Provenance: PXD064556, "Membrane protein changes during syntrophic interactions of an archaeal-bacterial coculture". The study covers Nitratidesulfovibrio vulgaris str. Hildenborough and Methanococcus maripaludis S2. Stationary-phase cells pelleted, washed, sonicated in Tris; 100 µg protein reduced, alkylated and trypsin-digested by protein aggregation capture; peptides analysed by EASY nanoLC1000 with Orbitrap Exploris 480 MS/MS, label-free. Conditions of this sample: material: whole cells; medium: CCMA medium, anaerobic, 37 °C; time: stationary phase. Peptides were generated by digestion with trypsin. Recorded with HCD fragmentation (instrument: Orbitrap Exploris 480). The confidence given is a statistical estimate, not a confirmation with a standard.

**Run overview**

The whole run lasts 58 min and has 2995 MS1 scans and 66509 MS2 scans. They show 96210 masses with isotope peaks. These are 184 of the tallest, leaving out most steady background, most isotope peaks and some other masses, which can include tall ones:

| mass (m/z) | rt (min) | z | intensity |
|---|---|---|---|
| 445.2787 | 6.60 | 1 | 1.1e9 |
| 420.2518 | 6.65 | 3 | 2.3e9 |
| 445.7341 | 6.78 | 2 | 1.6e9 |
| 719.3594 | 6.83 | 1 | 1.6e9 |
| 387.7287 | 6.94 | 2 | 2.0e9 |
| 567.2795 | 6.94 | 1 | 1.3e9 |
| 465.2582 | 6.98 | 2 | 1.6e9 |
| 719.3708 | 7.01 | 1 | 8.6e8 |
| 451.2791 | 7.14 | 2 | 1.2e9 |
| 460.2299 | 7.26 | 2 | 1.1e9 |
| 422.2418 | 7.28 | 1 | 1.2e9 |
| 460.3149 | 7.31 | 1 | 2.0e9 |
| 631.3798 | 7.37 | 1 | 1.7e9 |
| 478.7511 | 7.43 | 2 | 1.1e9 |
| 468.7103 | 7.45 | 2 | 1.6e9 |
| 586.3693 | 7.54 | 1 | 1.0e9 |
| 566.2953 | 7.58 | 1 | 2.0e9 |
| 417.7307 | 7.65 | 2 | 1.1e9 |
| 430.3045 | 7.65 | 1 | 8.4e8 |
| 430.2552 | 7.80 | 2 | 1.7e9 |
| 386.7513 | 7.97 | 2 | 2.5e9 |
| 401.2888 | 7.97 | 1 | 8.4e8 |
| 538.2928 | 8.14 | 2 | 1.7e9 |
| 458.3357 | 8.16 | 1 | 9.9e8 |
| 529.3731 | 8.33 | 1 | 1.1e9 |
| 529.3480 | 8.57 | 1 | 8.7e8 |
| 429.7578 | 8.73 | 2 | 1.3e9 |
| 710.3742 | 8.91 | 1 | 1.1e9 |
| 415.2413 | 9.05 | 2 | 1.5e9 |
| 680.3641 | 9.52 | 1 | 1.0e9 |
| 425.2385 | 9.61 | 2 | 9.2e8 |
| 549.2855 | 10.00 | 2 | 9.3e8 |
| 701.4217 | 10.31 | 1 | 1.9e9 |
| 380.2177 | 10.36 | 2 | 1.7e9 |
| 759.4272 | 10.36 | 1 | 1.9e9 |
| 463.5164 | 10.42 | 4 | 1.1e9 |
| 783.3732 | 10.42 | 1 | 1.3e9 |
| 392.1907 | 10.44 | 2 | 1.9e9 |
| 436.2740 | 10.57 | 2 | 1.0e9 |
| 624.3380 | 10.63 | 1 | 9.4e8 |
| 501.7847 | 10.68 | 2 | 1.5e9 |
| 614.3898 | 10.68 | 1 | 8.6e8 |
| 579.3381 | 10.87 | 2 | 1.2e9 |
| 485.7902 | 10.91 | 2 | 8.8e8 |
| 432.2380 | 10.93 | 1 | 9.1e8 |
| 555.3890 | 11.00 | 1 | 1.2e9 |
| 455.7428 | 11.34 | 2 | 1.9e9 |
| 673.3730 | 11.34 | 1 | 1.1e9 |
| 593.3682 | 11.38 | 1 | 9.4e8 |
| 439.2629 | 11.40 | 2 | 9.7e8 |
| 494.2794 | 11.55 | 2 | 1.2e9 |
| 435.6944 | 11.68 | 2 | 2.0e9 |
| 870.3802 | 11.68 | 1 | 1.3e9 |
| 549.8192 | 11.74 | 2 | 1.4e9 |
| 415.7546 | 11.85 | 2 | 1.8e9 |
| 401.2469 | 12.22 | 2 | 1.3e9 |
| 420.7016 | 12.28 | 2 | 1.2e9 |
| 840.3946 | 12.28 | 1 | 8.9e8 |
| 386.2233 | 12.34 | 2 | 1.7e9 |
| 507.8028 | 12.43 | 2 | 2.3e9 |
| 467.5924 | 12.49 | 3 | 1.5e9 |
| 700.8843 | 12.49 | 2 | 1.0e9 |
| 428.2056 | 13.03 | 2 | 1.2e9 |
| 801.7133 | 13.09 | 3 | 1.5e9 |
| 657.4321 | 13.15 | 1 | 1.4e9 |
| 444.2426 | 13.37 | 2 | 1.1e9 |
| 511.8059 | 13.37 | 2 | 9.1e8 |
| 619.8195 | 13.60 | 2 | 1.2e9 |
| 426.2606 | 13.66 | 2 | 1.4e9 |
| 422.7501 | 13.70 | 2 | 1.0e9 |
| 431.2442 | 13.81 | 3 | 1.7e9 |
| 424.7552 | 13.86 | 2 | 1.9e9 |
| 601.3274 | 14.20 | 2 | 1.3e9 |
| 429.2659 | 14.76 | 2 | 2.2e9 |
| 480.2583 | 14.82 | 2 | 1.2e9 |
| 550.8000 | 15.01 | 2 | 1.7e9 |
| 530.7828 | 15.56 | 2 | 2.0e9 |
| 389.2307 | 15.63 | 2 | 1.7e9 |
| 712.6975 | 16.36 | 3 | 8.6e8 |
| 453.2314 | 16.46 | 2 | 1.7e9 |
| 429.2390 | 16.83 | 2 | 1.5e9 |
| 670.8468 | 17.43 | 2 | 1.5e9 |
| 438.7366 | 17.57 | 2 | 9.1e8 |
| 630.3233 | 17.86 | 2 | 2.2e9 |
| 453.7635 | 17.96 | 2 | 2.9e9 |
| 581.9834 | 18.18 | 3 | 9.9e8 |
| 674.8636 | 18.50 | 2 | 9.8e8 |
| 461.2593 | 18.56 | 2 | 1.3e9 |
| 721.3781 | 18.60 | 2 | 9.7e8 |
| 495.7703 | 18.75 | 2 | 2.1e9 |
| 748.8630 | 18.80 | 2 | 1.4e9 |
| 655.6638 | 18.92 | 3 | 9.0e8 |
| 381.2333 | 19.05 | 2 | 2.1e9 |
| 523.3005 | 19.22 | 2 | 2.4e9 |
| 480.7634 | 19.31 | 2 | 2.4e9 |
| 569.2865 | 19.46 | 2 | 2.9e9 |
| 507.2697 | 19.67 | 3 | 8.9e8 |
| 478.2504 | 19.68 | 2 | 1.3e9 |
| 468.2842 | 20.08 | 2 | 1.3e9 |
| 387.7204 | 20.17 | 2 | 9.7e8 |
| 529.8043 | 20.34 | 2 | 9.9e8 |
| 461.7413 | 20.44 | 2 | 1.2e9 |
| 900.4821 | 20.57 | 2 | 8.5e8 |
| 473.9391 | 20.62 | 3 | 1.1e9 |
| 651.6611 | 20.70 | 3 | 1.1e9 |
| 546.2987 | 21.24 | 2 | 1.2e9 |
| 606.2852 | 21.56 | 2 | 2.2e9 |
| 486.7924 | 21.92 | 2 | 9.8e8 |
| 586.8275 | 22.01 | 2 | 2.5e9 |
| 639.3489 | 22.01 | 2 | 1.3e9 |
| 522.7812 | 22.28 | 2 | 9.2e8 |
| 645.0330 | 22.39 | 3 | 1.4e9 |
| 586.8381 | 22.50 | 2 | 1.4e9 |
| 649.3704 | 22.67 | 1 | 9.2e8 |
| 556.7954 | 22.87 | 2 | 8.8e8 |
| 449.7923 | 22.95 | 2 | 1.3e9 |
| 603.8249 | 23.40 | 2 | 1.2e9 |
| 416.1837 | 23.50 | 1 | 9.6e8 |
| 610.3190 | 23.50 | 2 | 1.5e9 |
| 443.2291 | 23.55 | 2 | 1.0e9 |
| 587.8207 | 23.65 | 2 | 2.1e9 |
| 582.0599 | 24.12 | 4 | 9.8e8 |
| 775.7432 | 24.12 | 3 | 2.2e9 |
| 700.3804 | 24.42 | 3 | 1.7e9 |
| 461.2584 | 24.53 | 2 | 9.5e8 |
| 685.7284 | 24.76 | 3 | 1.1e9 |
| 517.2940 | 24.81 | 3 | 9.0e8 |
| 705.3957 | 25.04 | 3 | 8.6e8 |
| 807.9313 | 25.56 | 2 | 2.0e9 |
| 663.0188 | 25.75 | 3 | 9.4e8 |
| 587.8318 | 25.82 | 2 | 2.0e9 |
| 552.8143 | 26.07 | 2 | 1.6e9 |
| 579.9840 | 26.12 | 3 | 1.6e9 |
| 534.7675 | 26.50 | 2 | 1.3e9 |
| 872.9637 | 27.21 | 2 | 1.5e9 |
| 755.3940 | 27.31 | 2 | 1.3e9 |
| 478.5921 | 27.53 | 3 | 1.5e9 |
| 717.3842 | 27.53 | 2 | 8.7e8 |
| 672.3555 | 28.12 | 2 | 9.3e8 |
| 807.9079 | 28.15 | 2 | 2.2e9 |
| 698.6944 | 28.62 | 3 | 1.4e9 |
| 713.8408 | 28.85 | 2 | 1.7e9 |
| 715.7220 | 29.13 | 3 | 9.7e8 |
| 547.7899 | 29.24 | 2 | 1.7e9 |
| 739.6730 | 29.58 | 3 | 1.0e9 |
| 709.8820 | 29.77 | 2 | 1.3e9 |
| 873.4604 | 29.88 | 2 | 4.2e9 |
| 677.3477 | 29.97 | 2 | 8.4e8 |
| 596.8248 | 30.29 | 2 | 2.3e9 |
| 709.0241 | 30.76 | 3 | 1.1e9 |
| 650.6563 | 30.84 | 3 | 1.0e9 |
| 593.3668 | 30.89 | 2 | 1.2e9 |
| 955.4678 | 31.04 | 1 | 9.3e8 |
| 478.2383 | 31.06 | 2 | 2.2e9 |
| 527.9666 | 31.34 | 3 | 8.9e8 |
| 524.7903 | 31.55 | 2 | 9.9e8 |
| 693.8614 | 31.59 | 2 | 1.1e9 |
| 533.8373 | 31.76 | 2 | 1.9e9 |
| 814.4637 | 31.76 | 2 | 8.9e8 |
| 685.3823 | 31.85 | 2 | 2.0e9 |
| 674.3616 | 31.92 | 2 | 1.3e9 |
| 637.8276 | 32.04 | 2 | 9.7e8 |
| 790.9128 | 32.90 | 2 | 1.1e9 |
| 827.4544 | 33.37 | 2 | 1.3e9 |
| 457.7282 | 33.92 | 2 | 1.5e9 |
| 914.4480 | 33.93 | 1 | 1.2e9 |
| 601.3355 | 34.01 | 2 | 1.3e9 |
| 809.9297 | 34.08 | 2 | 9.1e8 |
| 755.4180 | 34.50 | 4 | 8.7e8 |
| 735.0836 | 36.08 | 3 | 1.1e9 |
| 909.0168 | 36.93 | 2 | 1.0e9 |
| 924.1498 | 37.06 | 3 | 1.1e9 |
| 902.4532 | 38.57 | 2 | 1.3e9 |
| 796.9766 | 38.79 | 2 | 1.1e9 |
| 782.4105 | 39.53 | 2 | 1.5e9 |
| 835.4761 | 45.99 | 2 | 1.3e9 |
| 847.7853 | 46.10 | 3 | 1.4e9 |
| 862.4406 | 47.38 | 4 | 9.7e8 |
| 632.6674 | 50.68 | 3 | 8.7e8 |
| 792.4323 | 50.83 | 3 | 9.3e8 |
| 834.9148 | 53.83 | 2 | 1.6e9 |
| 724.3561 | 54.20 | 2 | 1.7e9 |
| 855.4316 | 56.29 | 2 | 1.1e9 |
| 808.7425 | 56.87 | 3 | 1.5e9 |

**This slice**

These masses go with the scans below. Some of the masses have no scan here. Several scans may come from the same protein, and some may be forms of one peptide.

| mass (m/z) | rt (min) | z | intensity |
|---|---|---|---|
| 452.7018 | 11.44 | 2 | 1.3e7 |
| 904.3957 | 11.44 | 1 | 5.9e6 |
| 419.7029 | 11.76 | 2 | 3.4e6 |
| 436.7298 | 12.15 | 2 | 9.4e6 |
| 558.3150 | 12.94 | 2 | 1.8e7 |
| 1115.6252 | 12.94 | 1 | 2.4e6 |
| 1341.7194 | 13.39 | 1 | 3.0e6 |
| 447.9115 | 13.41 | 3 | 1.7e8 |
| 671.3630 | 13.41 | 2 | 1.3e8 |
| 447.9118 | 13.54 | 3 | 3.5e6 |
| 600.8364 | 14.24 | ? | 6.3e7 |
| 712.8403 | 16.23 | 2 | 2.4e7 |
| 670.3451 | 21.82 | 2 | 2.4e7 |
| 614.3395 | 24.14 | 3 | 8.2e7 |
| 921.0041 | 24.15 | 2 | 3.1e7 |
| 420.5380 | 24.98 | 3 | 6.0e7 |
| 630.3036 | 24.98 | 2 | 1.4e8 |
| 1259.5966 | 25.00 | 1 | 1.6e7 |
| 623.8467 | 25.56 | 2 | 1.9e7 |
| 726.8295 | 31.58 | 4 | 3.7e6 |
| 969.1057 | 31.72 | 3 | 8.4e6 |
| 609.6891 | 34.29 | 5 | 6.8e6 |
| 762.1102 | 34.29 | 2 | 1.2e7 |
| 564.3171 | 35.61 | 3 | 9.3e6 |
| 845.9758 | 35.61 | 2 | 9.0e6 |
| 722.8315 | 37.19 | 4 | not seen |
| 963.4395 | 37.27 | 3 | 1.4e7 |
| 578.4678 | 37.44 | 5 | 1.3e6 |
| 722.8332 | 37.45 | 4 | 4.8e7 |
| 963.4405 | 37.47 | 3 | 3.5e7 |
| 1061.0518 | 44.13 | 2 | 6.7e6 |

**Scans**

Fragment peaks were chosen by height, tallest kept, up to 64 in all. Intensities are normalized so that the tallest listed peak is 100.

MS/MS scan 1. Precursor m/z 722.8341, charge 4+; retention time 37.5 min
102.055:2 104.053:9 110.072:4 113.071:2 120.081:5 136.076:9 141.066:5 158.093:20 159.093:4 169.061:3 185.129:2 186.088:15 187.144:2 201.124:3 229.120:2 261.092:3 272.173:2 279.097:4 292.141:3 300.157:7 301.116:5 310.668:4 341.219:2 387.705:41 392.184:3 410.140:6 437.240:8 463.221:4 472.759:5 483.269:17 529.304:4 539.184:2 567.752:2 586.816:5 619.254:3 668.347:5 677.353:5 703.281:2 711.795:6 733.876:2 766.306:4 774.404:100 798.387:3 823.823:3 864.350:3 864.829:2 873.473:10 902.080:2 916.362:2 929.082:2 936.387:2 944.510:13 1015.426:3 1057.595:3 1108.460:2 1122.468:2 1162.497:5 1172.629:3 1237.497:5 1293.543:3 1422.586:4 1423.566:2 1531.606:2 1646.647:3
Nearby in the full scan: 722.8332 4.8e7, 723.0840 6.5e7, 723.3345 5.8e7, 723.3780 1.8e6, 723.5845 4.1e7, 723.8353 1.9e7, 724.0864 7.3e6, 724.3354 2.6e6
Possible peptides:
- NADWNEREFMEMYDIAVPGHPNPR [0.99]
Source protein: Hydrogenase, CooU subunit, putative (DVU_2290, Q729Q9, Nitratidesulfovibrio vulgaris)
Annotation: 102.055 immonium E, 104.053 immonium M, 110.072 immonium H, 120.081 immonium F, 136.076 immonium Y, 158.093 a2, 159.093 immonium W, 169.061 b2-17, 185.129 int. IA, 186.088 b2, 201.124 int. DI-28, 229.120 int. DI, 261.092 int. ME, 272.173 y2, 279.097 int. YD, 292.141 int. PGH, 300.157 int. DIA, 301.116 b3, 310.668 y5^2+, 387.705 y7^2+, 392.184 int. YDI, 410.140 int. MYD, 437.240 y8^2+, 463.221 int. YDIA, 472.759 y9^2+, 483.269 y4, 529.304 y10^2+, 539.184 int. EMYD, 586.816 y11^2+, 668.347 y12^2+, 677.353 y6, 703.281 b11-17^2+, 711.795 b11^2+, 774.404 y7, 798.387 y14^2+, 873.473 y8, 916.362 b14^2+, 944.510 y9, 1015.426 b8, 1057.595 y10, 1162.497 b9, 1172.629 y11, 1293.543 b10, 1422.586 b11

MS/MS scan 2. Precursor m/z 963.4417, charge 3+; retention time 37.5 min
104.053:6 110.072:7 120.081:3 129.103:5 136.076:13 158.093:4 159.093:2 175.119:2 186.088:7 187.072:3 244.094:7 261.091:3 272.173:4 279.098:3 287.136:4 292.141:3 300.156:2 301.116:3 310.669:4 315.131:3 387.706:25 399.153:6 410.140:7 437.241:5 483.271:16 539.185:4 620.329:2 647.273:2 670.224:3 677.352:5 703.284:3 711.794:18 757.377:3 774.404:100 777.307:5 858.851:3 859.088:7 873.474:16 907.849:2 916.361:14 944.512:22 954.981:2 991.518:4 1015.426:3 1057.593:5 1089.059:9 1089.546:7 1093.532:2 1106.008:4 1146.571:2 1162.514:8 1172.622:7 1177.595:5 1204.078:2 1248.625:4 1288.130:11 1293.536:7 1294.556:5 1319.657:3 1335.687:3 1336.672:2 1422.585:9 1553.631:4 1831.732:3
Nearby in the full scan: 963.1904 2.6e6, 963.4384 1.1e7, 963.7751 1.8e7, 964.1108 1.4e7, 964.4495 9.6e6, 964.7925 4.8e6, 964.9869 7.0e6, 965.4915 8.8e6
Same neutral mass as scan 1, in a different charge state and at about the same time. Recurring here: scan 1's y6, y7, y7^2+, y8, y8^2+, y9, y10 and y11.
Possible peptides:
- NADWNEREFMEMYDIAVPGHPNPR [0.99]
Source protein: Hydrogenase, CooU subunit, putative (DVU_2290, Q729Q9, Nitratidesulfovibrio vulgaris)
Annotation: 104.053 immonium M, 110.072 immonium H, 120.081 immonium F, 136.076 immonium Y, 158.093 a2, 159.093 immonium W, 175.119 y1, 186.088 b2, 187.072 int. AD, 244.094 int. NE, 261.091 int. ME, 272.173 y2, 279.098 int. YD, 292.141 int. PGH, 300.156 int. DIA, 301.116 b3, 310.669 y5^2+, 387.706 y7^2+, 410.140 int. MYD, 437.241 y8^2+, 483.271 y4, 539.185 int. EMYD, 620.329 y5, 647.273 b10^2+, 677.352 y6, 703.284 b11-17^2+, 711.794 b11^2+, 757.377 y7-17, 774.404 y7, 777.307 b12^2+, 858.851 b13^2+, 873.474 y8, 907.849 b14-17^2+, 916.361 b14^2+, 944.512 y9, 1015.426 b8, 1057.593 y10, 1172.622 y11, 1293.536 b10, 1335.687 y12, 1422.585 b11, 1553.631 b12

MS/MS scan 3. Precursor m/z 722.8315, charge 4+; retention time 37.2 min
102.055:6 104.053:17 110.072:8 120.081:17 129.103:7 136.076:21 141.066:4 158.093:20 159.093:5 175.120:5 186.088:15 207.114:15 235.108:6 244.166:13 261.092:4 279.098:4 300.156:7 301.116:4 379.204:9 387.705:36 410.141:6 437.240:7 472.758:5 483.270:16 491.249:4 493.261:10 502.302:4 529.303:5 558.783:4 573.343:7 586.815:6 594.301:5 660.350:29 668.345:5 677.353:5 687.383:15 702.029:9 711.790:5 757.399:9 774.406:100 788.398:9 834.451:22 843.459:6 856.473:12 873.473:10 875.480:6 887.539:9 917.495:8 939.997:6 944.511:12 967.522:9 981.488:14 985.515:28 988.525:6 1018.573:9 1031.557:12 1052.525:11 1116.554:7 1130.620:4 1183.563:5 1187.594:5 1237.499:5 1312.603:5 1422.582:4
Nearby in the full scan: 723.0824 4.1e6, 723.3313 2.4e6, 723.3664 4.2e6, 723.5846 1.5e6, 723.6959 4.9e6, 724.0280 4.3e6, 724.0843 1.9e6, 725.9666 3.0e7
The same neutral mass as scan 2, in a different charge state and at about the same time. The peaks in common include scan 2's y1, y4, y6, y7, y7^2+, y8, y8^2+ and y9.
Possible peptides:
- NADWNEREFMEMYDIAVPGHPNPR [0.99]
Source protein: Hydrogenase, CooU subunit, putative (DVU_2290, Q729Q9, Nitratidesulfovibrio vulgaris)
Annotation: 102.055 immonium E, 104.053 immonium M, 110.072 immonium H, 120.081 immonium F, 136.076 immonium Y, 158.093 a2, 159.093 immonium W, 175.120 y1, 186.088 b2, 261.092 int. ME, 279.098 int. YD, 300.156 int. DIA, 301.116 b3, 387.705 y7^2+, 410.141 int. MYD, 437.240 y8^2+, 472.758 y9^2+, 483.270 y4, 529.303 y10^2+, 586.815 y11^2+, 668.345 y12^2+, 677.353 y6, 711.790 b11^2+, 774.406 y7, 873.473 y8, 944.511 y9, 1422.582 b11
Apparently also in the isolation window: RQFLDPVEMAM(+15.99)FNADVIR (3+), giving 502.302 y4, 660.350 b5, 687.383 y6, 757.399 b6, 834.451 y7, 856.473 b7, 981.488 y8, 985.515 b8, 1052.525 y9, 1116.554 b9, 1183.563 y10, 1187.594 b10, 1312.603 y11

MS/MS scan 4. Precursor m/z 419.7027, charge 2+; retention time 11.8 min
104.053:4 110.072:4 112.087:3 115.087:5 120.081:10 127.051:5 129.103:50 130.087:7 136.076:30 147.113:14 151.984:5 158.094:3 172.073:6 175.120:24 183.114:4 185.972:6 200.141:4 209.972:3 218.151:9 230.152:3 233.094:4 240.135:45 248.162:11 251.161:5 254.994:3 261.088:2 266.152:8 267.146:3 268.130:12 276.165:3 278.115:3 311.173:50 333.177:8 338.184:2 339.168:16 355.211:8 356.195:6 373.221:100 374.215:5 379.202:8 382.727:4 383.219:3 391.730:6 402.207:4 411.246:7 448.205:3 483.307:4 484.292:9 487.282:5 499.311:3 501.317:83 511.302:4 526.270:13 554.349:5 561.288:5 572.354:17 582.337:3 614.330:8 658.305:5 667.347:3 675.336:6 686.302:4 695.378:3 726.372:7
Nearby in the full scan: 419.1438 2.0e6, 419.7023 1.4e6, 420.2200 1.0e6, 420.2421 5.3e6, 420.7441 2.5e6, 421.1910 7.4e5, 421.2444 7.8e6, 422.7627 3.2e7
Possible peptides:
- YNEDAVK [0.40]
Source protein: a variant or close relative of Uridylate kinase (pyrH, Q6M086, Methanococcus maripaludis), if the peptide is right
Annotation: 129.103 y1-18, 130.087 y1-17, 136.076 immonium Y, 147.113 y1, 261.088 b2-17, 278.115 b2, 561.288 y5, 658.305 y6-17, 675.336 y6

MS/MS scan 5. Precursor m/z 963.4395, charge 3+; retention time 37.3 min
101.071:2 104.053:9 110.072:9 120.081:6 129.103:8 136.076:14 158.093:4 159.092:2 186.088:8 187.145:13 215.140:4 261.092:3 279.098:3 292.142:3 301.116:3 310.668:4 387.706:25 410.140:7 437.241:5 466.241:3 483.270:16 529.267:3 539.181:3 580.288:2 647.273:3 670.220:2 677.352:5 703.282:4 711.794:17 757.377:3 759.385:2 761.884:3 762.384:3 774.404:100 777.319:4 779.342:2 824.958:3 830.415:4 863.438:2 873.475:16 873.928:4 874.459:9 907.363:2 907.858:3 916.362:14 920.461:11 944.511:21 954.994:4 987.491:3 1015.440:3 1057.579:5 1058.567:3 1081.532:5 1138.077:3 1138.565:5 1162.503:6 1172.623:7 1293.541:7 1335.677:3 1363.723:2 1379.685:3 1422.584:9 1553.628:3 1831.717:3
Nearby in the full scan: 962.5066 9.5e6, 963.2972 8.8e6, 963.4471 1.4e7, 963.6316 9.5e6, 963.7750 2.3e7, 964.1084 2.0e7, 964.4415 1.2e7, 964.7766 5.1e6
The same neutral mass as scan 3, in a different charge state and at about the same time. Recurring here: that scan's b11^2+, y4, y6, y7, y7^2+, y8, y8^2+ and y9.
Possible peptides:
- NADWNEREFMEMYDIAVPGHPNPR [0.99]
Source protein: Hydrogenase, CooU subunit, putative (DVU_2290, Q729Q9, Nitratidesulfovibrio vulgaris)
Annotation: 104.053 immonium M, 110.072 immonium H, 120.081 immonium F, 136.076 immonium Y, 158.093 a2, 159.092 immonium W, 186.088 b2, 261.092 int. ME, 279.098 int. YD, 292.142 int. PGH, 301.116 b3, 310.668 y5^2+, 387.706 y7^2+, 410.140 int. MYD, 437.241 y8^2+, 466.241 y4-17, 483.270 y4, 539.181 int. EMYD, 647.273 b10^2+, 677.352 y6, 703.282 b11-17^2+, 711.794 b11^2+, 757.377 y7-17, 774.404 y7, 777.319 b12^2+, 873.475 y8, 907.363 b14-18^2+, 907.858 b14-18^2+ isotope, 916.362 b14^2+, 944.511 y9, 1162.503 b9, 1172.623 y11, 1293.541 b10, 1335.677 y12, 1422.584 b11, 1553.628 b12, 1831.717 b14

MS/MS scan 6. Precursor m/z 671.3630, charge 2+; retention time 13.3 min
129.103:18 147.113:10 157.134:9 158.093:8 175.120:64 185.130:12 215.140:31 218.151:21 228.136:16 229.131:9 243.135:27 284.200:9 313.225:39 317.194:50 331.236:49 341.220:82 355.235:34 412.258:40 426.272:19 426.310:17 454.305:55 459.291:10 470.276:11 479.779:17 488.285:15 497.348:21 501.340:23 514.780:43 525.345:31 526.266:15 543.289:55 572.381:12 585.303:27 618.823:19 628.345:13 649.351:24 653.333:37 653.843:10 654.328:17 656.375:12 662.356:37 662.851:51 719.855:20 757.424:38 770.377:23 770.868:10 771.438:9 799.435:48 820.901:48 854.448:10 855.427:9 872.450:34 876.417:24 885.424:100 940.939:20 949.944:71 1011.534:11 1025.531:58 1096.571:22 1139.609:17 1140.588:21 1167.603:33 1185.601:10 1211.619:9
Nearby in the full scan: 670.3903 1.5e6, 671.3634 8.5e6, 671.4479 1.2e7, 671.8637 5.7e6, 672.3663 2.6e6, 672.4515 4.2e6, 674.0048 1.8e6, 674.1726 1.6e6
Possible peptides:
- LAERDTLPEAAR [0.99]
Source protein: Hydrogenase, CooU subunit, putative (DVU_2290, Q729Q9, Nitratidesulfovibrio vulgaris)
Annotation: 157.134 a2, 158.093 y1-17, 175.120 y1, 185.130 b2, 229.131 y2-17, 317.194 y3, 470.276 b4, 514.780 y9^2+, 526.266 y5-17, 543.289 y5, 585.303 b5, 656.375 y6, 662.356 parent-18^2+, 662.851 parent-17^2+, 757.424 y7, 771.438 a7, 799.435 b7, 854.448 y8-18, 855.427 y8-17, 872.450 y8, 1011.534 y9-17, 1025.531 b9, 1096.571 b10, 1139.609 a11, 1167.603 b11

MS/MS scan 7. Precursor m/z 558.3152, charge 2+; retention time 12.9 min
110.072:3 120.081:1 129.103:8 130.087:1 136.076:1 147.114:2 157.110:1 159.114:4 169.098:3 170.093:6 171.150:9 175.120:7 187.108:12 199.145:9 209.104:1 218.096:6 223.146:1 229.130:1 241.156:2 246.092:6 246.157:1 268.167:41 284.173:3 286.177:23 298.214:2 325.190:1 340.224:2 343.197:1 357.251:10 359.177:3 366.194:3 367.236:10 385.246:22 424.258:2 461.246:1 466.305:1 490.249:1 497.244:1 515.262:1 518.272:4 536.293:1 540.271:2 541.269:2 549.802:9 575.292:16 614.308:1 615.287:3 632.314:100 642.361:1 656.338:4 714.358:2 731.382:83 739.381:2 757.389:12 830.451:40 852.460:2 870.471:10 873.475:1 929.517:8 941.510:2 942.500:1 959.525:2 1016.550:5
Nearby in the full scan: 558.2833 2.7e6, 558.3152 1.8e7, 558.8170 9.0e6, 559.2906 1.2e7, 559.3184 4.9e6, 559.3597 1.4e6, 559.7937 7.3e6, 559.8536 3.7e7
Possible peptides:
- VSVVVGGGNTAR [0.99]
Source protein: Uridylate kinase (pyrH, Q6M086, Methanococcus maripaludis)
Annotation: 157.110 y1-18, 159.114 a2, 169.098 b2-18, 171.150 int. VV-28, 175.120 y1, 187.108 b2, 199.145 int. VV, 229.130 y2-17, 246.157 y2, 268.167 b3-18, 286.177 b3, 298.214 int. VVV, 357.251 a4, 366.194 y8^2+, 367.236 b4-18, 385.246 b4, 461.246 y4, 466.305 b5-18, 518.272 y5, 549.802 parent-17^2+, 575.292 y6, 614.308 y7-18, 615.287 y7-17, 632.314 y7, 714.358 y8-17, 731.382 y8, 830.451 y9, 852.460 b10-18, 870.471 b10, 929.517 y10, 941.510 b11, 1016.550 y11

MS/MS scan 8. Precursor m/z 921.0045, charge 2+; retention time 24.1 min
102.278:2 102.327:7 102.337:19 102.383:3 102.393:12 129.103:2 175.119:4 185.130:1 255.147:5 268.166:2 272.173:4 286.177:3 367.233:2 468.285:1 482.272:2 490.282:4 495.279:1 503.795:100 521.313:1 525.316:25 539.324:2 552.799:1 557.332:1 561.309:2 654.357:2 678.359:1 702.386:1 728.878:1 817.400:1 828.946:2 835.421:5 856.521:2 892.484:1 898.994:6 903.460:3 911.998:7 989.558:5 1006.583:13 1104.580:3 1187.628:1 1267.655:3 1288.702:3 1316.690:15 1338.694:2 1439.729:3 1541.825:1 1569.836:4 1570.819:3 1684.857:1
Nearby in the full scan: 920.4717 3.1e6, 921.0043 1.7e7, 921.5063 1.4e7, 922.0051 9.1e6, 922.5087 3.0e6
Possible peptides:
- LATVTAYDPVREPGVPR [0.99]
Source protein: Hydrogenase, CooU subunit, putative (DVU_2290, Q729Q9, Nitratidesulfovibrio vulgaris)
Annotation: 175.119 y1, 185.130 b2, 255.147 y2-17, 268.166 b3-18, 272.173 y2, 286.177 b3, 367.233 b4-18, 468.285 b5-18, 482.272 int. PVRE, 495.279 y9-17^2+, 503.795 y9^2+, 525.316 y5, 539.324 b6-18, 552.799 y10-17^2+, 557.332 b6, 561.309 y10^2+, 654.357 y6, 678.359 y12^2+, 702.386 b7-18, 728.878 y13^2+, 828.946 y15^2+, 835.421 b8, 911.998 parent-18^2+, 989.558 y9-17, 1006.583 y9, 1104.580 y10-17, 1267.655 y11-17, 1288.702 a12, 1316.690 b12, 1338.694 y12-17, 1439.729 y13-17, 1569.836 b15

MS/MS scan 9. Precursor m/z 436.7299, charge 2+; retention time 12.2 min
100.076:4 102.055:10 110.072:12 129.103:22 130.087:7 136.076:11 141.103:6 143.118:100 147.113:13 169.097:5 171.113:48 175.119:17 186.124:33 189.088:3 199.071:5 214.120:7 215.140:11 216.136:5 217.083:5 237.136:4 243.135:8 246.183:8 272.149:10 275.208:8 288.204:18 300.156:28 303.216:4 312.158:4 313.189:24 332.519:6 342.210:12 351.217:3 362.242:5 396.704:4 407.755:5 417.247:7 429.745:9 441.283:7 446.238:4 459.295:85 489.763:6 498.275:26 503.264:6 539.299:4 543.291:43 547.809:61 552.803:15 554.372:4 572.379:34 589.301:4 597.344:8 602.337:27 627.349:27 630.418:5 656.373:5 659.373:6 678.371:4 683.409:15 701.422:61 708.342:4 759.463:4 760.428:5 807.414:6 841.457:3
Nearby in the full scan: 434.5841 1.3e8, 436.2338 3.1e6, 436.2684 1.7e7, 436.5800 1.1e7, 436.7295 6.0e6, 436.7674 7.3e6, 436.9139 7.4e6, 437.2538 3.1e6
Relative to scan 6, the neutral mass is about 469.27 Da lighter. The peaks in common include that scan's y1, y5 and y6.
Possible peptides:
- DTLPEAAR [0.90]
Source protein: Hydrogenase, CooU subunit, putative (DVU_2290, Q729Q9, Nitratidesulfovibrio vulgaris)
Annotation: 102.055 immonium E, 175.119 y1, 189.088 a2, 199.071 b2-18, 217.083 b2, 272.149 y5^2+, 312.158 b3-18, 446.238 y4, 543.291 y5, 656.373 y6
Apparently also in the isolation window: GLELPSKK (2+), giving 147.113 y1, 171.113 b2, 275.208 y2, 300.156 b3, 362.242 y3, 459.295 y4, 572.379 y5, 701.422 y6

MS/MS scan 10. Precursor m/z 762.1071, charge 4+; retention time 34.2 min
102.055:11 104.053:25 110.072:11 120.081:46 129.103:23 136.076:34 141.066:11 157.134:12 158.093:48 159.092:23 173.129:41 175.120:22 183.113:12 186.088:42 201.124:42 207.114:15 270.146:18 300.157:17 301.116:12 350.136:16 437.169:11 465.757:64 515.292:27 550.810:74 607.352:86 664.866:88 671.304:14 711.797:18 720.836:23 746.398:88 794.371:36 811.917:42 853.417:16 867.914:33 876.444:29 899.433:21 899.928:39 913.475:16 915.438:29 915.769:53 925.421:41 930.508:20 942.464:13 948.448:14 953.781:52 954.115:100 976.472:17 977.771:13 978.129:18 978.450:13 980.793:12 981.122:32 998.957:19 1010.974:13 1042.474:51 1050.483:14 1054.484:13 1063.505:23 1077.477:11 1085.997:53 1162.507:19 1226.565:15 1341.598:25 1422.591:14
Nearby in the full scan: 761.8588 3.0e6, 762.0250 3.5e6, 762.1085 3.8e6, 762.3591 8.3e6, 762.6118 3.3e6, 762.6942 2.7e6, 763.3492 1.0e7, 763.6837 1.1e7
Possible peptides:
- NADWNEREFMEMYDIAVPGHPNPRR picked at isotope +1 [0.98]
Source protein: Hydrogenase, CooU subunit, putative (DVU_2290, Q729Q9, Nitratidesulfovibrio vulgaris)
Annotation: 102.055 immonium E, 104.053 immonium M, 110.072 immonium H, 120.081 immonium F, 136.076 immonium Y, 158.093 a2, 159.092 immonium W, 175.120 y1, 186.088 b2, 300.157 int. DIA, 301.116 b3, 465.757 y8^2+, 515.292 y9^2+, 550.810 y10^2+, 607.352 y11^2+, 664.866 y12^2+, 711.797 b11^2+, 746.398 y13^2+, 811.917 y14^2+, 853.417 y21^3+, 876.444 y15^2+, 913.475 y8-17, 915.438 y22^3+, 915.769 y22^3+ isotope, 930.508 y8, 953.781 y23^3+, 954.115 y23^3+ isotope, 1162.507 b9, 1422.591 b11

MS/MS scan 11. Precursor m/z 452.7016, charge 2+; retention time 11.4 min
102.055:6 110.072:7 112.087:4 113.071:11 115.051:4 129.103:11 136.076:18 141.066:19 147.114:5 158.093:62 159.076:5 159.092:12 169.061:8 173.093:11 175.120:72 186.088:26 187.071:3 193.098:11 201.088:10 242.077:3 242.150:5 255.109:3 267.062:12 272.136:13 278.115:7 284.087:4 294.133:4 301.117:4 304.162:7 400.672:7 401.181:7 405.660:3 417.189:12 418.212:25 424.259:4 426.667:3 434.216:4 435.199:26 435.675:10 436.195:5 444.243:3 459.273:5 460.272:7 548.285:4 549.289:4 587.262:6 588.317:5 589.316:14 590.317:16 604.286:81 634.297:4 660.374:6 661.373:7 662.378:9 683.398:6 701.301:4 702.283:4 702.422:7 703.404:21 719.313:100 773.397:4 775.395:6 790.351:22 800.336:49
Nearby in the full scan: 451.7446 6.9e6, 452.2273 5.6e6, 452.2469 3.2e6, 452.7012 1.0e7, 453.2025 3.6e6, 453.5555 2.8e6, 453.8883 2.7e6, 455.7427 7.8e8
Compared with scan 3, the neutral mass is about 1983.91 Da lighter. Recurring here: that scan's b2, b3 and y1.
Possible peptides:
- NADWNER [0.99]
Source protein: Hydrogenase, CooU subunit, putative (DVU_2290, Q729Q9, Nitratidesulfovibrio vulgaris)
Annotation: 102.055 immonium E, 112.087 immonium R-17, 158.093 a2, 159.076 int. AD-28, 159.092 immonium W, 169.061 b2-17, 175.120 y1, 186.088 b2, 187.071 int. AD, 284.087 b3-17, 294.133 y4-17^2+, 301.117 b3, 304.162 y2, 401.181 y3-17, 587.262 y4-17, 604.286 y4, 701.301 y5-18, 702.283 y5-17, 719.313 y5, 790.351 y6

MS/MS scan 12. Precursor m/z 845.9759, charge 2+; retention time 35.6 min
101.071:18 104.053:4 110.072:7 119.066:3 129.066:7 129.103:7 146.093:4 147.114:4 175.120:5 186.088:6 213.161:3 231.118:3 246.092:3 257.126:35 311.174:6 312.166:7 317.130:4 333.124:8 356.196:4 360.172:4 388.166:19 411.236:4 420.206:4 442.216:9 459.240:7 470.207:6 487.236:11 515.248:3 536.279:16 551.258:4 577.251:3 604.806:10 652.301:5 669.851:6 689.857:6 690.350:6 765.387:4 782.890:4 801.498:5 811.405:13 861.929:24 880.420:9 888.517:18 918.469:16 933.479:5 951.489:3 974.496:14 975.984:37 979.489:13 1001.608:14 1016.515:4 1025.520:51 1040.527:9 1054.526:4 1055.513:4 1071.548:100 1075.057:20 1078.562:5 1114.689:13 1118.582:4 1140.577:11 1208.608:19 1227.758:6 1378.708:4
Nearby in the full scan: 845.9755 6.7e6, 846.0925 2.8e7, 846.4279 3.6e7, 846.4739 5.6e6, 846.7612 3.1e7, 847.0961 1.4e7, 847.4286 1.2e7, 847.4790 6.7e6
Possible peptides:
- MNSMLLISALGKDAVK [0.90]
Source protein: Uridylate kinase (pyrH, Q6M086, Methanococcus maripaludis)
Annotation: 104.053 immonium M, 129.103 y1-18, 147.114 y1, 246.092 b2, 333.124 b3, 577.251 b5, 801.498 y8, 888.517 y9, 1001.608 y10, 1114.689 y11, 1227.758 y12
Apparently also in the isolation window: AGQMVVDITGGEGIHPPNLMVGGMR (3+), giving 129.066 b2, 175.120 y1, 257.126 b3, 388.166 b4, 420.206 y4, 487.236 b5, 974.496 y9, 1071.548 y10, 1208.608 y11, 1378.708 y13

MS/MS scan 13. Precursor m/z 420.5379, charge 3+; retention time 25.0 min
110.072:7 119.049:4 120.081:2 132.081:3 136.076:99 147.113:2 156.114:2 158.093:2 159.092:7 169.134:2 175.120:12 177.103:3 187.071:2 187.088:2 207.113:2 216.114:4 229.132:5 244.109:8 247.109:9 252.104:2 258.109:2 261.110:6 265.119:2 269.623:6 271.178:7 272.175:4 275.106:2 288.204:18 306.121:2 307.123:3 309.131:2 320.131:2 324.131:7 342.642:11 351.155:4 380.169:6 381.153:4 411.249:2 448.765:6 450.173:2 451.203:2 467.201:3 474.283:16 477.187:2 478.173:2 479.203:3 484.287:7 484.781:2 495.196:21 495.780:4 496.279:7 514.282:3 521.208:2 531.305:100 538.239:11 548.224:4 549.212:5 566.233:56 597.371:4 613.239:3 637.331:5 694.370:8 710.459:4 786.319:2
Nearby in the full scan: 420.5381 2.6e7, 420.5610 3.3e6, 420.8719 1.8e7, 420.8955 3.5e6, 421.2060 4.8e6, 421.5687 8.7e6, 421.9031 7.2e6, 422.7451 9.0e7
Possible peptides:
- DAHGNAYGWLR [0.99]
Source protein: Hydrogenase, CooU subunit, putative (DVU_2290, Q729Q9, Nitratidesulfovibrio vulgaris)
Annotation: 110.072 immonium H, 136.076 immonium Y, 158.093 y1-17, 159.092 immonium W, 175.120 y1, 187.071 b2, 216.114 int. GW-28, 229.132 y3-17^2+, 244.109 int. GW, 271.178 y2-17, 275.106 b6-17^2+, 288.204 y2, 306.121 b3-18, 309.131 int. HGN, 324.131 b3, 380.169 int. AHGN, 381.153 b4, 467.201 a5, 474.283 y3, 477.187 b5-18, 478.173 b5-17, 495.196 b5, 514.282 y4-17, 531.305 y4, 538.239 a6, 548.224 b6-18, 549.212 b6-17, 566.233 b6, 694.370 y5, 786.319 b8

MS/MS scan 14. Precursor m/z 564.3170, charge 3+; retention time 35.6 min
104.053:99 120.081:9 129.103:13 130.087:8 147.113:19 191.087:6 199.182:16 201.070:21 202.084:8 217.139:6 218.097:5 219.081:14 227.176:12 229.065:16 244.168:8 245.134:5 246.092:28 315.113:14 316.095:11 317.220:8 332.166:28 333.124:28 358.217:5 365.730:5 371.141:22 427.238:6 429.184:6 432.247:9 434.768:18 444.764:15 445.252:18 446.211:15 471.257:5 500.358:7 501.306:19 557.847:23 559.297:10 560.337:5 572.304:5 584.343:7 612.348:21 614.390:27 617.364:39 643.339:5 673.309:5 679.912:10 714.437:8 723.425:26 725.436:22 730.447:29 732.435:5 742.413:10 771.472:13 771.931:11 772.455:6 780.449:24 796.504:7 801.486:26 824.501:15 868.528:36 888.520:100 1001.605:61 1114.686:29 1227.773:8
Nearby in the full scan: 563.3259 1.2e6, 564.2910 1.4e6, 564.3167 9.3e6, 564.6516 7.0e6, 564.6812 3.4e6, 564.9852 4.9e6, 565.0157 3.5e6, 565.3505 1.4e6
The same neutral mass as scan 12, at another charge and at about the same time. The peaks in common include that scan's b2, b3, y1, y8, y9, y10, y11 and y12.
Possible peptides:
- MNSMLLISALGKDAVK [0.99]
Source protein: Uridylate kinase (pyrH, Q6M086, Methanococcus maripaludis)
Annotation: 104.053 immonium M, 129.103 y1-18, 130.087 y1-17, 147.113 y1, 191.087 int. SM-28, 199.182 int. LL-28, 201.070 int. SM-18, 202.084 int. NS, 217.139 int. ML-28, 218.097 a2, 219.081 int. SM, 227.176 int. LL, 229.065 b2-17, 245.134 int. ML, 246.092 b2, 315.113 b3-18, 316.095 b3-17, 317.220 y3, 332.166 int. SML, 333.124 b3, 358.217 int. MLL, 365.730 y7^2+, 432.247 y4, 444.764 y9^2+, 445.252 int. SMLL, 446.211 int. NSML, 501.306 y10^2+, 557.847 y11^2+, 614.390 y12^2+, 617.364 y6, 673.309 b6-17, 679.912 y13^2+, 723.425 y14^2+, 730.447 y7, 771.931 y15-17^2+, 780.449 y15^2+, 801.486 y8, 888.520 y9, 1001.605 y10, 1114.686 y11, 1227.773 y12
Apparently also in the isolation window: RIGAVDLVPGDVVLLR (3+), giving 500.358 y4, 612.348 b6, 725.436 b7, 771.472 y7, 824.501 b8, 868.528 y8

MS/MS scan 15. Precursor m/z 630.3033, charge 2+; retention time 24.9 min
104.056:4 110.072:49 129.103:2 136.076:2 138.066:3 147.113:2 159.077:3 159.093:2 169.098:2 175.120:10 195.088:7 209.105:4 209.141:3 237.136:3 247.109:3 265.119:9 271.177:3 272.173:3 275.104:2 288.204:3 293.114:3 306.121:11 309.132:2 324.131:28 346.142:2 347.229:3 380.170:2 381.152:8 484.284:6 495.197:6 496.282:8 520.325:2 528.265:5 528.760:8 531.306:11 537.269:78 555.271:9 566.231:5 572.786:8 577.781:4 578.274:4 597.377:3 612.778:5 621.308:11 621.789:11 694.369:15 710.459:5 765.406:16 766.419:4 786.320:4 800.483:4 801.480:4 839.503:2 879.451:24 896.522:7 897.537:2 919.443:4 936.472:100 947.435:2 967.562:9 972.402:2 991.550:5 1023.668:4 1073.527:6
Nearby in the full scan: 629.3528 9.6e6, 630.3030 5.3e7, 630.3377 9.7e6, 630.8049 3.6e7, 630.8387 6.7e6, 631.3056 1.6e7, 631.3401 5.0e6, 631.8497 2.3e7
The same neutral mass as scan 13, in a different charge state and at about the same time. The peaks in common include that scan's b4, b5, b6, b8, y1, y2, y4 and y5.
Possible peptides:
- DAHGNAYGWLR [0.99]
Source protein: Hydrogenase, CooU subunit, putative (DVU_2290, Q729Q9, Nitratidesulfovibrio vulgaris)
Annotation: 110.072 immonium H, 136.076 immonium Y, 159.077 a2, 159.093 immonium W, 175.120 y1, 195.088 int. HG, 209.105 int. AH, 271.177 y2-17, 275.104 b6-17^2+, 288.204 y2, 306.121 b3-18, 309.132 int. HGN, 324.131 b3, 380.170 int. AHGN, 381.152 b4, 495.197 b5, 528.760 y9-17^2+, 531.306 y4, 537.269 y9^2+, 566.231 b6, 572.786 y10^2+, 621.789 parent-17^2+, 694.369 y5, 765.406 y6, 786.320 b8, 879.451 y7, 919.443 y8-17, 936.472 y8, 972.402 b9, 1073.527 y9
Apparently also in the isolation window: EYAGEILHSLK (2+), giving 147.113 y1, 293.114 b2, 347.229 y3, 597.377 y5, 710.459 y6, 839.503 y7, 896.522 y8, 967.562 y9

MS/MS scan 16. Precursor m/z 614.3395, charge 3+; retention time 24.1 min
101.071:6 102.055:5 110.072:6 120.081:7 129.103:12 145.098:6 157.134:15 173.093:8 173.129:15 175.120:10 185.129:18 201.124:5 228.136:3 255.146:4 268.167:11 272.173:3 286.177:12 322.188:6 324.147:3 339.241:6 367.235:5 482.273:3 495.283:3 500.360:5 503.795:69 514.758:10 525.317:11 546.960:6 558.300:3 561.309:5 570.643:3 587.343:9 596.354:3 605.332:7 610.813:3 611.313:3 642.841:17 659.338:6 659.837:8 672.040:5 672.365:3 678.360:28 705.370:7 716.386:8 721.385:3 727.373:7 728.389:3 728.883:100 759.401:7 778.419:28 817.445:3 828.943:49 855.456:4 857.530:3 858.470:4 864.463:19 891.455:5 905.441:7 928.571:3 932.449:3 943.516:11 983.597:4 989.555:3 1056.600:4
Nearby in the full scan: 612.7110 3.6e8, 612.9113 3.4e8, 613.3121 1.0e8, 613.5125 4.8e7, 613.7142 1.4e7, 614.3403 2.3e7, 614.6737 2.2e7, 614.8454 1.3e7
The same neutral mass as scan 8, at another charge and at about the same time. The peaks in common include scan 8's y1, y2, y5, y9^2+, y10^2+, y12^2+, y13^2+ and y15^2+.
Possible peptides:
- LATVTAYDPVREPGVPR [0.99]
Source protein: Hydrogenase, CooU subunit, putative (DVU_2290, Q729Q9, Nitratidesulfovibrio vulgaris)
Annotation: 102.055 immonium E, 145.098 int. AT-28, 157.134 a2, 173.093 int. AT, 173.129 int. TV-28, 175.120 y1, 185.129 b2, 201.124 int. TV, 255.146 y2-17, 268.167 b3-18, 272.173 y2, 286.177 b3, 367.235 b4-18, 482.273 int. PVRE, 495.283 y9-17^2+, 503.795 y9^2+, 525.317 y5, 561.309 y10^2+, 642.841 y11^2+, 678.360 y12^2+, 727.373 b14-17^2+, 728.883 y13^2+, 778.419 y14^2+, 828.943 y15^2+, 855.456 y16-18^2+, 864.463 y16^2+, 989.555 y9-17

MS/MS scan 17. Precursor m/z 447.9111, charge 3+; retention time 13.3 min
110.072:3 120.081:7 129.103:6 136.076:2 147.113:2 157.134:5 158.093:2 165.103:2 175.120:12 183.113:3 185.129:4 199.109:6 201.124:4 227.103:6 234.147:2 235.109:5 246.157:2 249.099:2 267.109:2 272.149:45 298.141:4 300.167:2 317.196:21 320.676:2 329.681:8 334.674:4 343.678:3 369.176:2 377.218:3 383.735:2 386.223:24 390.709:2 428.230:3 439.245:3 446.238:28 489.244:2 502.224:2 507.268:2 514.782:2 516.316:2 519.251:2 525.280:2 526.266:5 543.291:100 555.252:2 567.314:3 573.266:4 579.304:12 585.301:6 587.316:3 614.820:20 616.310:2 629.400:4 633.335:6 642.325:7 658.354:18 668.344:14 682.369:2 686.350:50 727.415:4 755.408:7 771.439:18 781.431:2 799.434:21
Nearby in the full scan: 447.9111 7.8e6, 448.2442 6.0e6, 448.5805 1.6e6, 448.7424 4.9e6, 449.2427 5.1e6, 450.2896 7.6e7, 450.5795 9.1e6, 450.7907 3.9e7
The same neutral mass as scan 6, in a different charge state and at about the same time. Recurring here: that scan's b2, b5, b7, y1, y3, y5 and y9^2+.
Possible peptides:
- LAERDTLPEAAR [0.99]
Source protein: Hydrogenase, CooU subunit, putative (DVU_2290, Q729Q9, Nitratidesulfovibrio vulgaris)
Annotation: 157.134 a2, 158.093 y1-17, 175.120 y1, 185.129 b2, 199.109 int. PE-28, 227.103 int. PE, 246.157 y2, 272.149 y5^2+, 298.141 int. PEA, 300.167 y3-17, 317.196 y3, 334.674 b6-18^2+, 343.678 b6^2+, 369.176 int. PEAA, 428.230 y4-18, 446.238 y4, 502.224 int. ERDT, 514.782 y9^2+, 525.280 y5-18, 526.266 y5-17, 543.291 y5, 579.304 y10^2+, 585.301 b5, 614.820 y11^2+, 658.354 a6, 668.344 b6-18, 686.350 b6, 771.439 a7, 781.431 b7-18, 799.434 b7

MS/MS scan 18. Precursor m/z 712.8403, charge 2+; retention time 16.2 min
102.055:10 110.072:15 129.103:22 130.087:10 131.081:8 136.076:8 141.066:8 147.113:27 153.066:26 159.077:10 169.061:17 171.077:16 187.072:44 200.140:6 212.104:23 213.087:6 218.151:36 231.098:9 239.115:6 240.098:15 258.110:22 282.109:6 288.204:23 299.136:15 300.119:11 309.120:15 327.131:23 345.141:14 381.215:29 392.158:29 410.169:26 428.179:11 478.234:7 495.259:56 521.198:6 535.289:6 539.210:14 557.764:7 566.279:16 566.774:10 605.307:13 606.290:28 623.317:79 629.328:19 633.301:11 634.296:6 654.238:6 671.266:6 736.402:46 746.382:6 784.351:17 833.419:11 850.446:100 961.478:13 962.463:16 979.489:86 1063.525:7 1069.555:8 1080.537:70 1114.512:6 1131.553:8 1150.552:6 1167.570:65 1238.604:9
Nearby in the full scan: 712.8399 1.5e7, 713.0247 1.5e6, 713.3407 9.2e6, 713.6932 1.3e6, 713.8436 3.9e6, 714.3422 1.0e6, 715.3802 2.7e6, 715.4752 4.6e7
Possible peptides:
- EGASTENIQNYAK [0.99]
Source protein: Uridylate kinase (pyrH, Q6M086, Methanococcus maripaludis)
Annotation: 102.055 a1, 129.103 y1-18, 130.087 y1-17, 136.076 immonium Y, 147.113 y1, 159.077 a2, 169.061 b2-18, 187.072 b2, 200.140 y2-18, 213.087 int. TE-18, 218.151 y2, 231.098 int. TE, 240.098 b3-18, 258.110 b3, 327.131 b4-18, 345.141 b4, 381.215 y3, 428.179 b5-18, 478.234 y4-17, 495.259 y4, 606.290 y5-17, 623.317 y5, 671.266 b7-18, 736.402 y6, 784.351 b8-18, 833.419 y7-17, 850.446 y7, 961.478 y8-18, 962.463 y8-17, 979.489 y8, 1080.537 y9, 1150.552 y10-17, 1167.570 y10, 1238.604 y11

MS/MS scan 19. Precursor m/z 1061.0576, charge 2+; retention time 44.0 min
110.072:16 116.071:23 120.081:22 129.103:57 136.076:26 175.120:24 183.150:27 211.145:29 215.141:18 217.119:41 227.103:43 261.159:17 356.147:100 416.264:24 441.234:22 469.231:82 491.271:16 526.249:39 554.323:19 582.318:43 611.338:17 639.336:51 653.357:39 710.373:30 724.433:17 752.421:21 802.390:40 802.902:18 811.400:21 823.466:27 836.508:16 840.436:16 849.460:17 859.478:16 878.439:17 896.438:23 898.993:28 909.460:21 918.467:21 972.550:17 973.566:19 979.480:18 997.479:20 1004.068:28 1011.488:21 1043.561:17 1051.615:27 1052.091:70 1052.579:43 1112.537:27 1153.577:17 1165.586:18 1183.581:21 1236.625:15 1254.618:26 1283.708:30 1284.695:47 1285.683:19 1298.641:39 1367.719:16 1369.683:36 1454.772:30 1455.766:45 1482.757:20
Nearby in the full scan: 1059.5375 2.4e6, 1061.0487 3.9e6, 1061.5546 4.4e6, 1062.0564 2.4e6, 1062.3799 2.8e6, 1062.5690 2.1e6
Possible peptides:
- GIPEEILASISGNHNGTTITP [0.45]
- GIPEEILASVTGNHNGTTITP [0.45]
Another sequence also explains some of the peaks.
Annotation for the leading candidate: 110.072 immonium H, 116.071 y1, 217.119 y2, 356.147 int. PEE, 469.231 int. IPEE, 526.249 b5, 582.318 int. PEEIL, 611.338 a6, 639.336 b6, 653.357 int. PEEILA, 752.421 b7, 823.466 b8, 840.436 y8, 896.438 b18^2+, 918.467 y18-18^2+, 1011.488 y10, 1298.641 y13, 1369.683 y14, 1482.757 y15

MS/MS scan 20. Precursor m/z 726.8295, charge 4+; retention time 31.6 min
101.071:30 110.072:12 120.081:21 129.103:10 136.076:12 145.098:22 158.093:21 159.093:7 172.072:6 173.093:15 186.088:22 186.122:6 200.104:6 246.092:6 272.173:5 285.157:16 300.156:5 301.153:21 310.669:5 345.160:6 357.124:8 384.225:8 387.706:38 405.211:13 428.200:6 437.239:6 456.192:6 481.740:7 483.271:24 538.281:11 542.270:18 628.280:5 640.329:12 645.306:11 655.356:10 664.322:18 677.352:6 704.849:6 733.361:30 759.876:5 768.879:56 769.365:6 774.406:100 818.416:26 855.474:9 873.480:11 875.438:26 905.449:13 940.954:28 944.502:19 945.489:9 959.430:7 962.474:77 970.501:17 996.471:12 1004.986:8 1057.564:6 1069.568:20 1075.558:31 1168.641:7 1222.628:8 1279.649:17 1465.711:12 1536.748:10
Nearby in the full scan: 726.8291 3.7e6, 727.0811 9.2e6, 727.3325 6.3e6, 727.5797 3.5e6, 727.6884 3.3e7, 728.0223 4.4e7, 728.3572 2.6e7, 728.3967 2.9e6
Possible peptides:
- NADWNEREFM(+15.99)EMYDIAVPGHPNPR [0.45]
- NADWNEREFMEM(+15.99)YDIAVPGHPNPR [0.45]
The doubt is over which residue is modified.
Source protein: Hydrogenase, CooU subunit, putative (DVU_2290, Q729Q9, Nitratidesulfovibrio vulgaris)
Annotation for the leading candidate: 110.072 immonium H, 120.081 immonium F, 136.076 immonium Y, 158.093 a2, 159.093 immonium W, 186.088 b2, 272.173 y2, 300.156 int. DIA, 310.669 y5^2+, 387.706 y7^2+, 437.239 y8^2+, 483.271 y4, 677.352 y6, 774.406 y7, 873.480 y8, 944.502 y9
Apparently also in the isolation window: TAQMNVAGEGFIGSYLHSNGK (3+), giving 173.093 b2, 301.153 b3, 405.211 y4, 542.270 y5, 645.306 b6, 655.356 y6, 818.416 y7, 905.449 y8, 959.430 b10, 962.474 y9, 1075.558 y10, 1222.628 y11, 1279.649 y12, 1465.711 y14, 1536.748 y15

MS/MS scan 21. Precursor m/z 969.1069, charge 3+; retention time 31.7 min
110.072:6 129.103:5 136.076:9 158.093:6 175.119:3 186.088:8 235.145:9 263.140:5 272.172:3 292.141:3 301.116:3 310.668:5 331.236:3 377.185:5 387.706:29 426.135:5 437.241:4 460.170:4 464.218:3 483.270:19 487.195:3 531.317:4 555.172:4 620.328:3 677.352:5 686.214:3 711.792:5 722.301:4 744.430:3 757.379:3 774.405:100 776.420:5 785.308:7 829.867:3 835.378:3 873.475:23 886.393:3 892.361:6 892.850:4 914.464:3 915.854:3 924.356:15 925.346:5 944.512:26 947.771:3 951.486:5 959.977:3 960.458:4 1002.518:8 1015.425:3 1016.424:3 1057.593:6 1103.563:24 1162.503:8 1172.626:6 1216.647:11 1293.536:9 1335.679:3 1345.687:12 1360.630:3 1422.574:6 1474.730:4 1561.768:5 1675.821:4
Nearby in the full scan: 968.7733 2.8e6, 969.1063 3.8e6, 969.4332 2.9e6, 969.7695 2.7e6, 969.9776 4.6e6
Possible peptides:
- NADWNEREFMEM(+15.99)YDIAVPGHPNPR picked at isotope +1 [0.99]
Source protein: Hydrogenase, CooU subunit, putative (DVU_2290, Q729Q9, Nitratidesulfovibrio vulgaris)
Annotation: 110.072 immonium H, 136.076 immonium Y, 158.093 a2, 175.119 y1, 186.088 b2, 272.172 y2, 292.141 int. PGH, 301.116 b3, 310.668 y5^2+, 387.706 y7^2+, 426.135 int. M(+15.99)YD, 437.241 y8^2+, 483.270 y4, 487.195 b4, 620.328 y5, 677.352 y6, 711.792 b11^2+, 757.379 y7-17, 774.405 y7, 785.308 b12^2+, 873.475 y8, 886.393 b7, 915.854 b14-17^2+, 924.356 b14^2+, 944.512 y9, 1015.425 b8, 1016.424 b16^2+, 1057.593 y10, 1162.503 b9, 1172.626 y11, 1293.536 b10, 1335.679 y12, 1422.574 b11

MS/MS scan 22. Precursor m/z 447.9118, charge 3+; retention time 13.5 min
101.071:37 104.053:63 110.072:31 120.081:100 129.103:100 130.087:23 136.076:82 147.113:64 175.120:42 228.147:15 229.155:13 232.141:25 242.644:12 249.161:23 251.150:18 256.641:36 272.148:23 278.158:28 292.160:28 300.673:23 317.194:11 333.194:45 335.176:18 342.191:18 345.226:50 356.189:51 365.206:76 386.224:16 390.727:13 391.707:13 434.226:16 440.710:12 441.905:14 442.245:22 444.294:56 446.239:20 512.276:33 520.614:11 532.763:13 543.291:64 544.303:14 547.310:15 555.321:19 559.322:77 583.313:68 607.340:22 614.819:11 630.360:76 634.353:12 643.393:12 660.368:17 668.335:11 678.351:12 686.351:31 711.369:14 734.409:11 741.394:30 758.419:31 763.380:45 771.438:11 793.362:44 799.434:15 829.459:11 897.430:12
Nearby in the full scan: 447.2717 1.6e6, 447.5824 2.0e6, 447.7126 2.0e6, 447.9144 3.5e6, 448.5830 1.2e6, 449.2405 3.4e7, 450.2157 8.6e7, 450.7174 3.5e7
The same precursor as scan 17 and at about the same time. The peaks in common include that scan's b6, b7, y1, y3, y4, y5, y5^2+ and y11^2+.
Possible peptides:
- LAERDTLPEAAR [0.90]
Source protein: Hydrogenase, CooU subunit, putative (DVU_2290, Q729Q9, Nitratidesulfovibrio vulgaris)
Annotation: 175.120 y1, 272.148 y5^2+, 317.194 y3, 391.707 b7-17^2+, 441.905 parent-18^3+, 446.239 y4, 543.291 y5, 614.819 y11^2+, 668.335 b6-18, 686.351 b6, 771.438 a7, 799.434 b7
Apparently also in the isolation window: ARHFAQADVLGR (3+), giving 228.147 b2, 232.141 y2, 345.226 y3, 365.206 b3, 444.294 y4, 512.276 b4, 559.322 y5, 583.313 b5, 630.360 y6, 711.369 b6, 758.419 y7, 829.459 y8, 897.430 b8

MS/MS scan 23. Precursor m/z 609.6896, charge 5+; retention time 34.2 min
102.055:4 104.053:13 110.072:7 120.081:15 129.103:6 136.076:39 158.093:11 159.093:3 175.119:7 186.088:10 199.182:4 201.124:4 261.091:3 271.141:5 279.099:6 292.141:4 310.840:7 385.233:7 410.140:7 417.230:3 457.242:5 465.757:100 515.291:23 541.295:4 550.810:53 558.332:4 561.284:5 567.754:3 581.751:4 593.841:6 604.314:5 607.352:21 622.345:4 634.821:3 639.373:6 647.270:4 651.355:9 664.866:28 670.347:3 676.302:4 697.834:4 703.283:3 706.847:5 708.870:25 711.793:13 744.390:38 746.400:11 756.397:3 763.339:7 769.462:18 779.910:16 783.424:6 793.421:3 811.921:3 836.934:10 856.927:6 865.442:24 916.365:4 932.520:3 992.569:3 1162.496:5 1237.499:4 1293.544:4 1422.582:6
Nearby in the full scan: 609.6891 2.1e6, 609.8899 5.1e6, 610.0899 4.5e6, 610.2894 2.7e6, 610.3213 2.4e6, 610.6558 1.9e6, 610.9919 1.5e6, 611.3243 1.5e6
Against scan 1, the neutral mass is about 156.10 Da heavier. Recurring here: scan 1's b2, b9, b10, b11, b11^2+ and b14^2+. Moved by the same mass, divided by the ion's charge: scan 1's y4 to 639.373 (y5 here), y7^2+ to 465.757 (y8^2+ here), y8^2+ to 515.291 (y9^2+ here), y9^2+ to 550.810 (y10^2+ here), y10^2+ to 607.352 (y11^2+ here).
Possible peptides:
- NADWNEREFMEMYDIAVPGHPNPRR [0.99]
Source protein: Hydrogenase, CooU subunit, putative (DVU_2290, Q729Q9, Nitratidesulfovibrio vulgaris)
Annotation: 102.055 immonium E, 104.053 immonium M, 110.072 immonium H, 120.081 immonium F, 136.076 immonium Y, 158.093 a2, 159.093 immonium W, 175.119 y1, 186.088 b2, 261.091 int. ME, 279.099 int. YD, 292.141 int. PGH, 310.840 y8^3+, 410.140 int. MYD, 417.230 y7^2+, 457.242 y8-17^2+, 465.757 y8^2+, 515.291 y9^2+, 550.810 y10^2+, 581.751 b9^2+, 607.352 y11^2+, 622.345 y5-17, 639.373 y5, 647.270 b10^2+, 664.866 y12^2+, 703.283 b11-17^2+, 711.793 b11^2+, 746.400 y13^2+, 811.921 y14^2+, 916.365 b14^2+, 1162.496 b9, 1293.544 b10, 1422.582 b11

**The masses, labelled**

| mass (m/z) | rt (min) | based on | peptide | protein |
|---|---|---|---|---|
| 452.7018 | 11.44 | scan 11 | NADWNER | Hydrogenase, CooU subunit, putative (Q729Q9) |
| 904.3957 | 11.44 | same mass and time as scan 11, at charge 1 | NADWNER | Hydrogenase, CooU subunit, putative (Q729Q9) |
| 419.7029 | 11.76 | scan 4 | YNEDAVK (only a guess) | a variant or close relative of pyrH, if the peptide is right |
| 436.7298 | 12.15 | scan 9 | DTLPEAAR | Hydrogenase, CooU subunit, putative (Q729Q9) |
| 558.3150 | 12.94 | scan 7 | VSVVVGGGNTAR | pyrH |
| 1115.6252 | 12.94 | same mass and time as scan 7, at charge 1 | VSVVVGGGNTAR | pyrH |
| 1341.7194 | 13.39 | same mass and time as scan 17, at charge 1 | LAERDTLPEAAR | Hydrogenase, CooU subunit, putative (Q729Q9) |
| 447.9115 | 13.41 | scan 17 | LAERDTLPEAAR | Hydrogenase, CooU subunit, putative (Q729Q9) |
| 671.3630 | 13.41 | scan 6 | LAERDTLPEAAR | Hydrogenase, CooU subunit, putative (Q729Q9) |
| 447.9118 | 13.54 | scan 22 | LAERDTLPEAAR | Hydrogenase, CooU subunit, putative (Q729Q9) |
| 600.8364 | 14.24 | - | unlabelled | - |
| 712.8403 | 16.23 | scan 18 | EGASTENIQNYAK | pyrH |
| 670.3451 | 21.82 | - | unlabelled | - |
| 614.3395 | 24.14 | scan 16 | LATVTAYDPVREPGVPR | Hydrogenase, CooU subunit, putative (Q729Q9) |
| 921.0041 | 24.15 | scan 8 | LATVTAYDPVREPGVPR | Hydrogenase, CooU subunit, putative (Q729Q9) |
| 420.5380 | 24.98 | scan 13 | DAHGNAYGWLR | Hydrogenase, CooU subunit, putative (Q729Q9) |
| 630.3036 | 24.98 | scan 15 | DAHGNAYGWLR | Hydrogenase, CooU subunit, putative (Q729Q9) |
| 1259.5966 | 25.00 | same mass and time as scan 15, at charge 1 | DAHGNAYGWLR | Hydrogenase, CooU subunit, putative (Q729Q9) |
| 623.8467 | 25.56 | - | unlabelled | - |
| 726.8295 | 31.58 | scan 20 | NADWNEREFM(+15.99)EMYDIAVPGHPNPR (site uncertain) | Hydrogenase, CooU subunit, putative (Q729Q9) |
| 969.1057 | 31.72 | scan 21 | NADWNEREFMEM(+15.99)YDIAVPGHPNPR picked at isotope +1 | Hydrogenase, CooU subunit, putative (Q729Q9) |
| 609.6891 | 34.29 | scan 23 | NADWNEREFMEMYDIAVPGHPNPRR | Hydrogenase, CooU subunit, putative (Q729Q9) |
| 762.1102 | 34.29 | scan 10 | NADWNEREFMEMYDIAVPGHPNPRR picked at isotope +1 | Hydrogenase, CooU subunit, putative (Q729Q9) |
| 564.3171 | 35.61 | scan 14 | MNSMLLISALGKDAVK | pyrH |
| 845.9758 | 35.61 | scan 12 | MNSMLLISALGKDAVK | pyrH |
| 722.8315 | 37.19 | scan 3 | NADWNEREFMEMYDIAVPGHPNPR | Hydrogenase, CooU subunit, putative (Q729Q9) |
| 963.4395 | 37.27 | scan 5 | NADWNEREFMEMYDIAVPGHPNPR | Hydrogenase, CooU subunit, putative (Q729Q9) |
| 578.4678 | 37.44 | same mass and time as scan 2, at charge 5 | NADWNEREFMEMYDIAVPGHPNPR | Hydrogenase, CooU subunit, putative (Q729Q9) |
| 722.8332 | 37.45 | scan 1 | NADWNEREFMEMYDIAVPGHPNPR | Hydrogenase, CooU subunit, putative (Q729Q9) |
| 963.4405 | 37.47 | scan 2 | NADWNEREFMEMYDIAVPGHPNPR | Hydrogenase, CooU subunit, putative (Q729Q9) |
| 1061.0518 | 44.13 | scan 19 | GIPEEILASISGNHNGTTITP (only a guess) | - |

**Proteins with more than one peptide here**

- Scans 1, 2, 3, 5, 6, 8, 9, 10, 11, 13, 15, 16, 17, 20, 21, 22 and 23: 7 peptides of Hydrogenase, CooU subunit, putative (DVU_2290, Q729Q9, Nitratidesulfovibrio vulgaris). These scans cover residues 28-50, 59-75 and 111-135 of its 178 residues.
- Scans 7, 12, 14 and 18: 3 peptides of Uridylate kinase (pyrH, Q6M086, Methanococcus maripaludis). These scans cover residues 16-28, 40-51 and 76-91 of its 225 residues. Scan 4 may belong here too.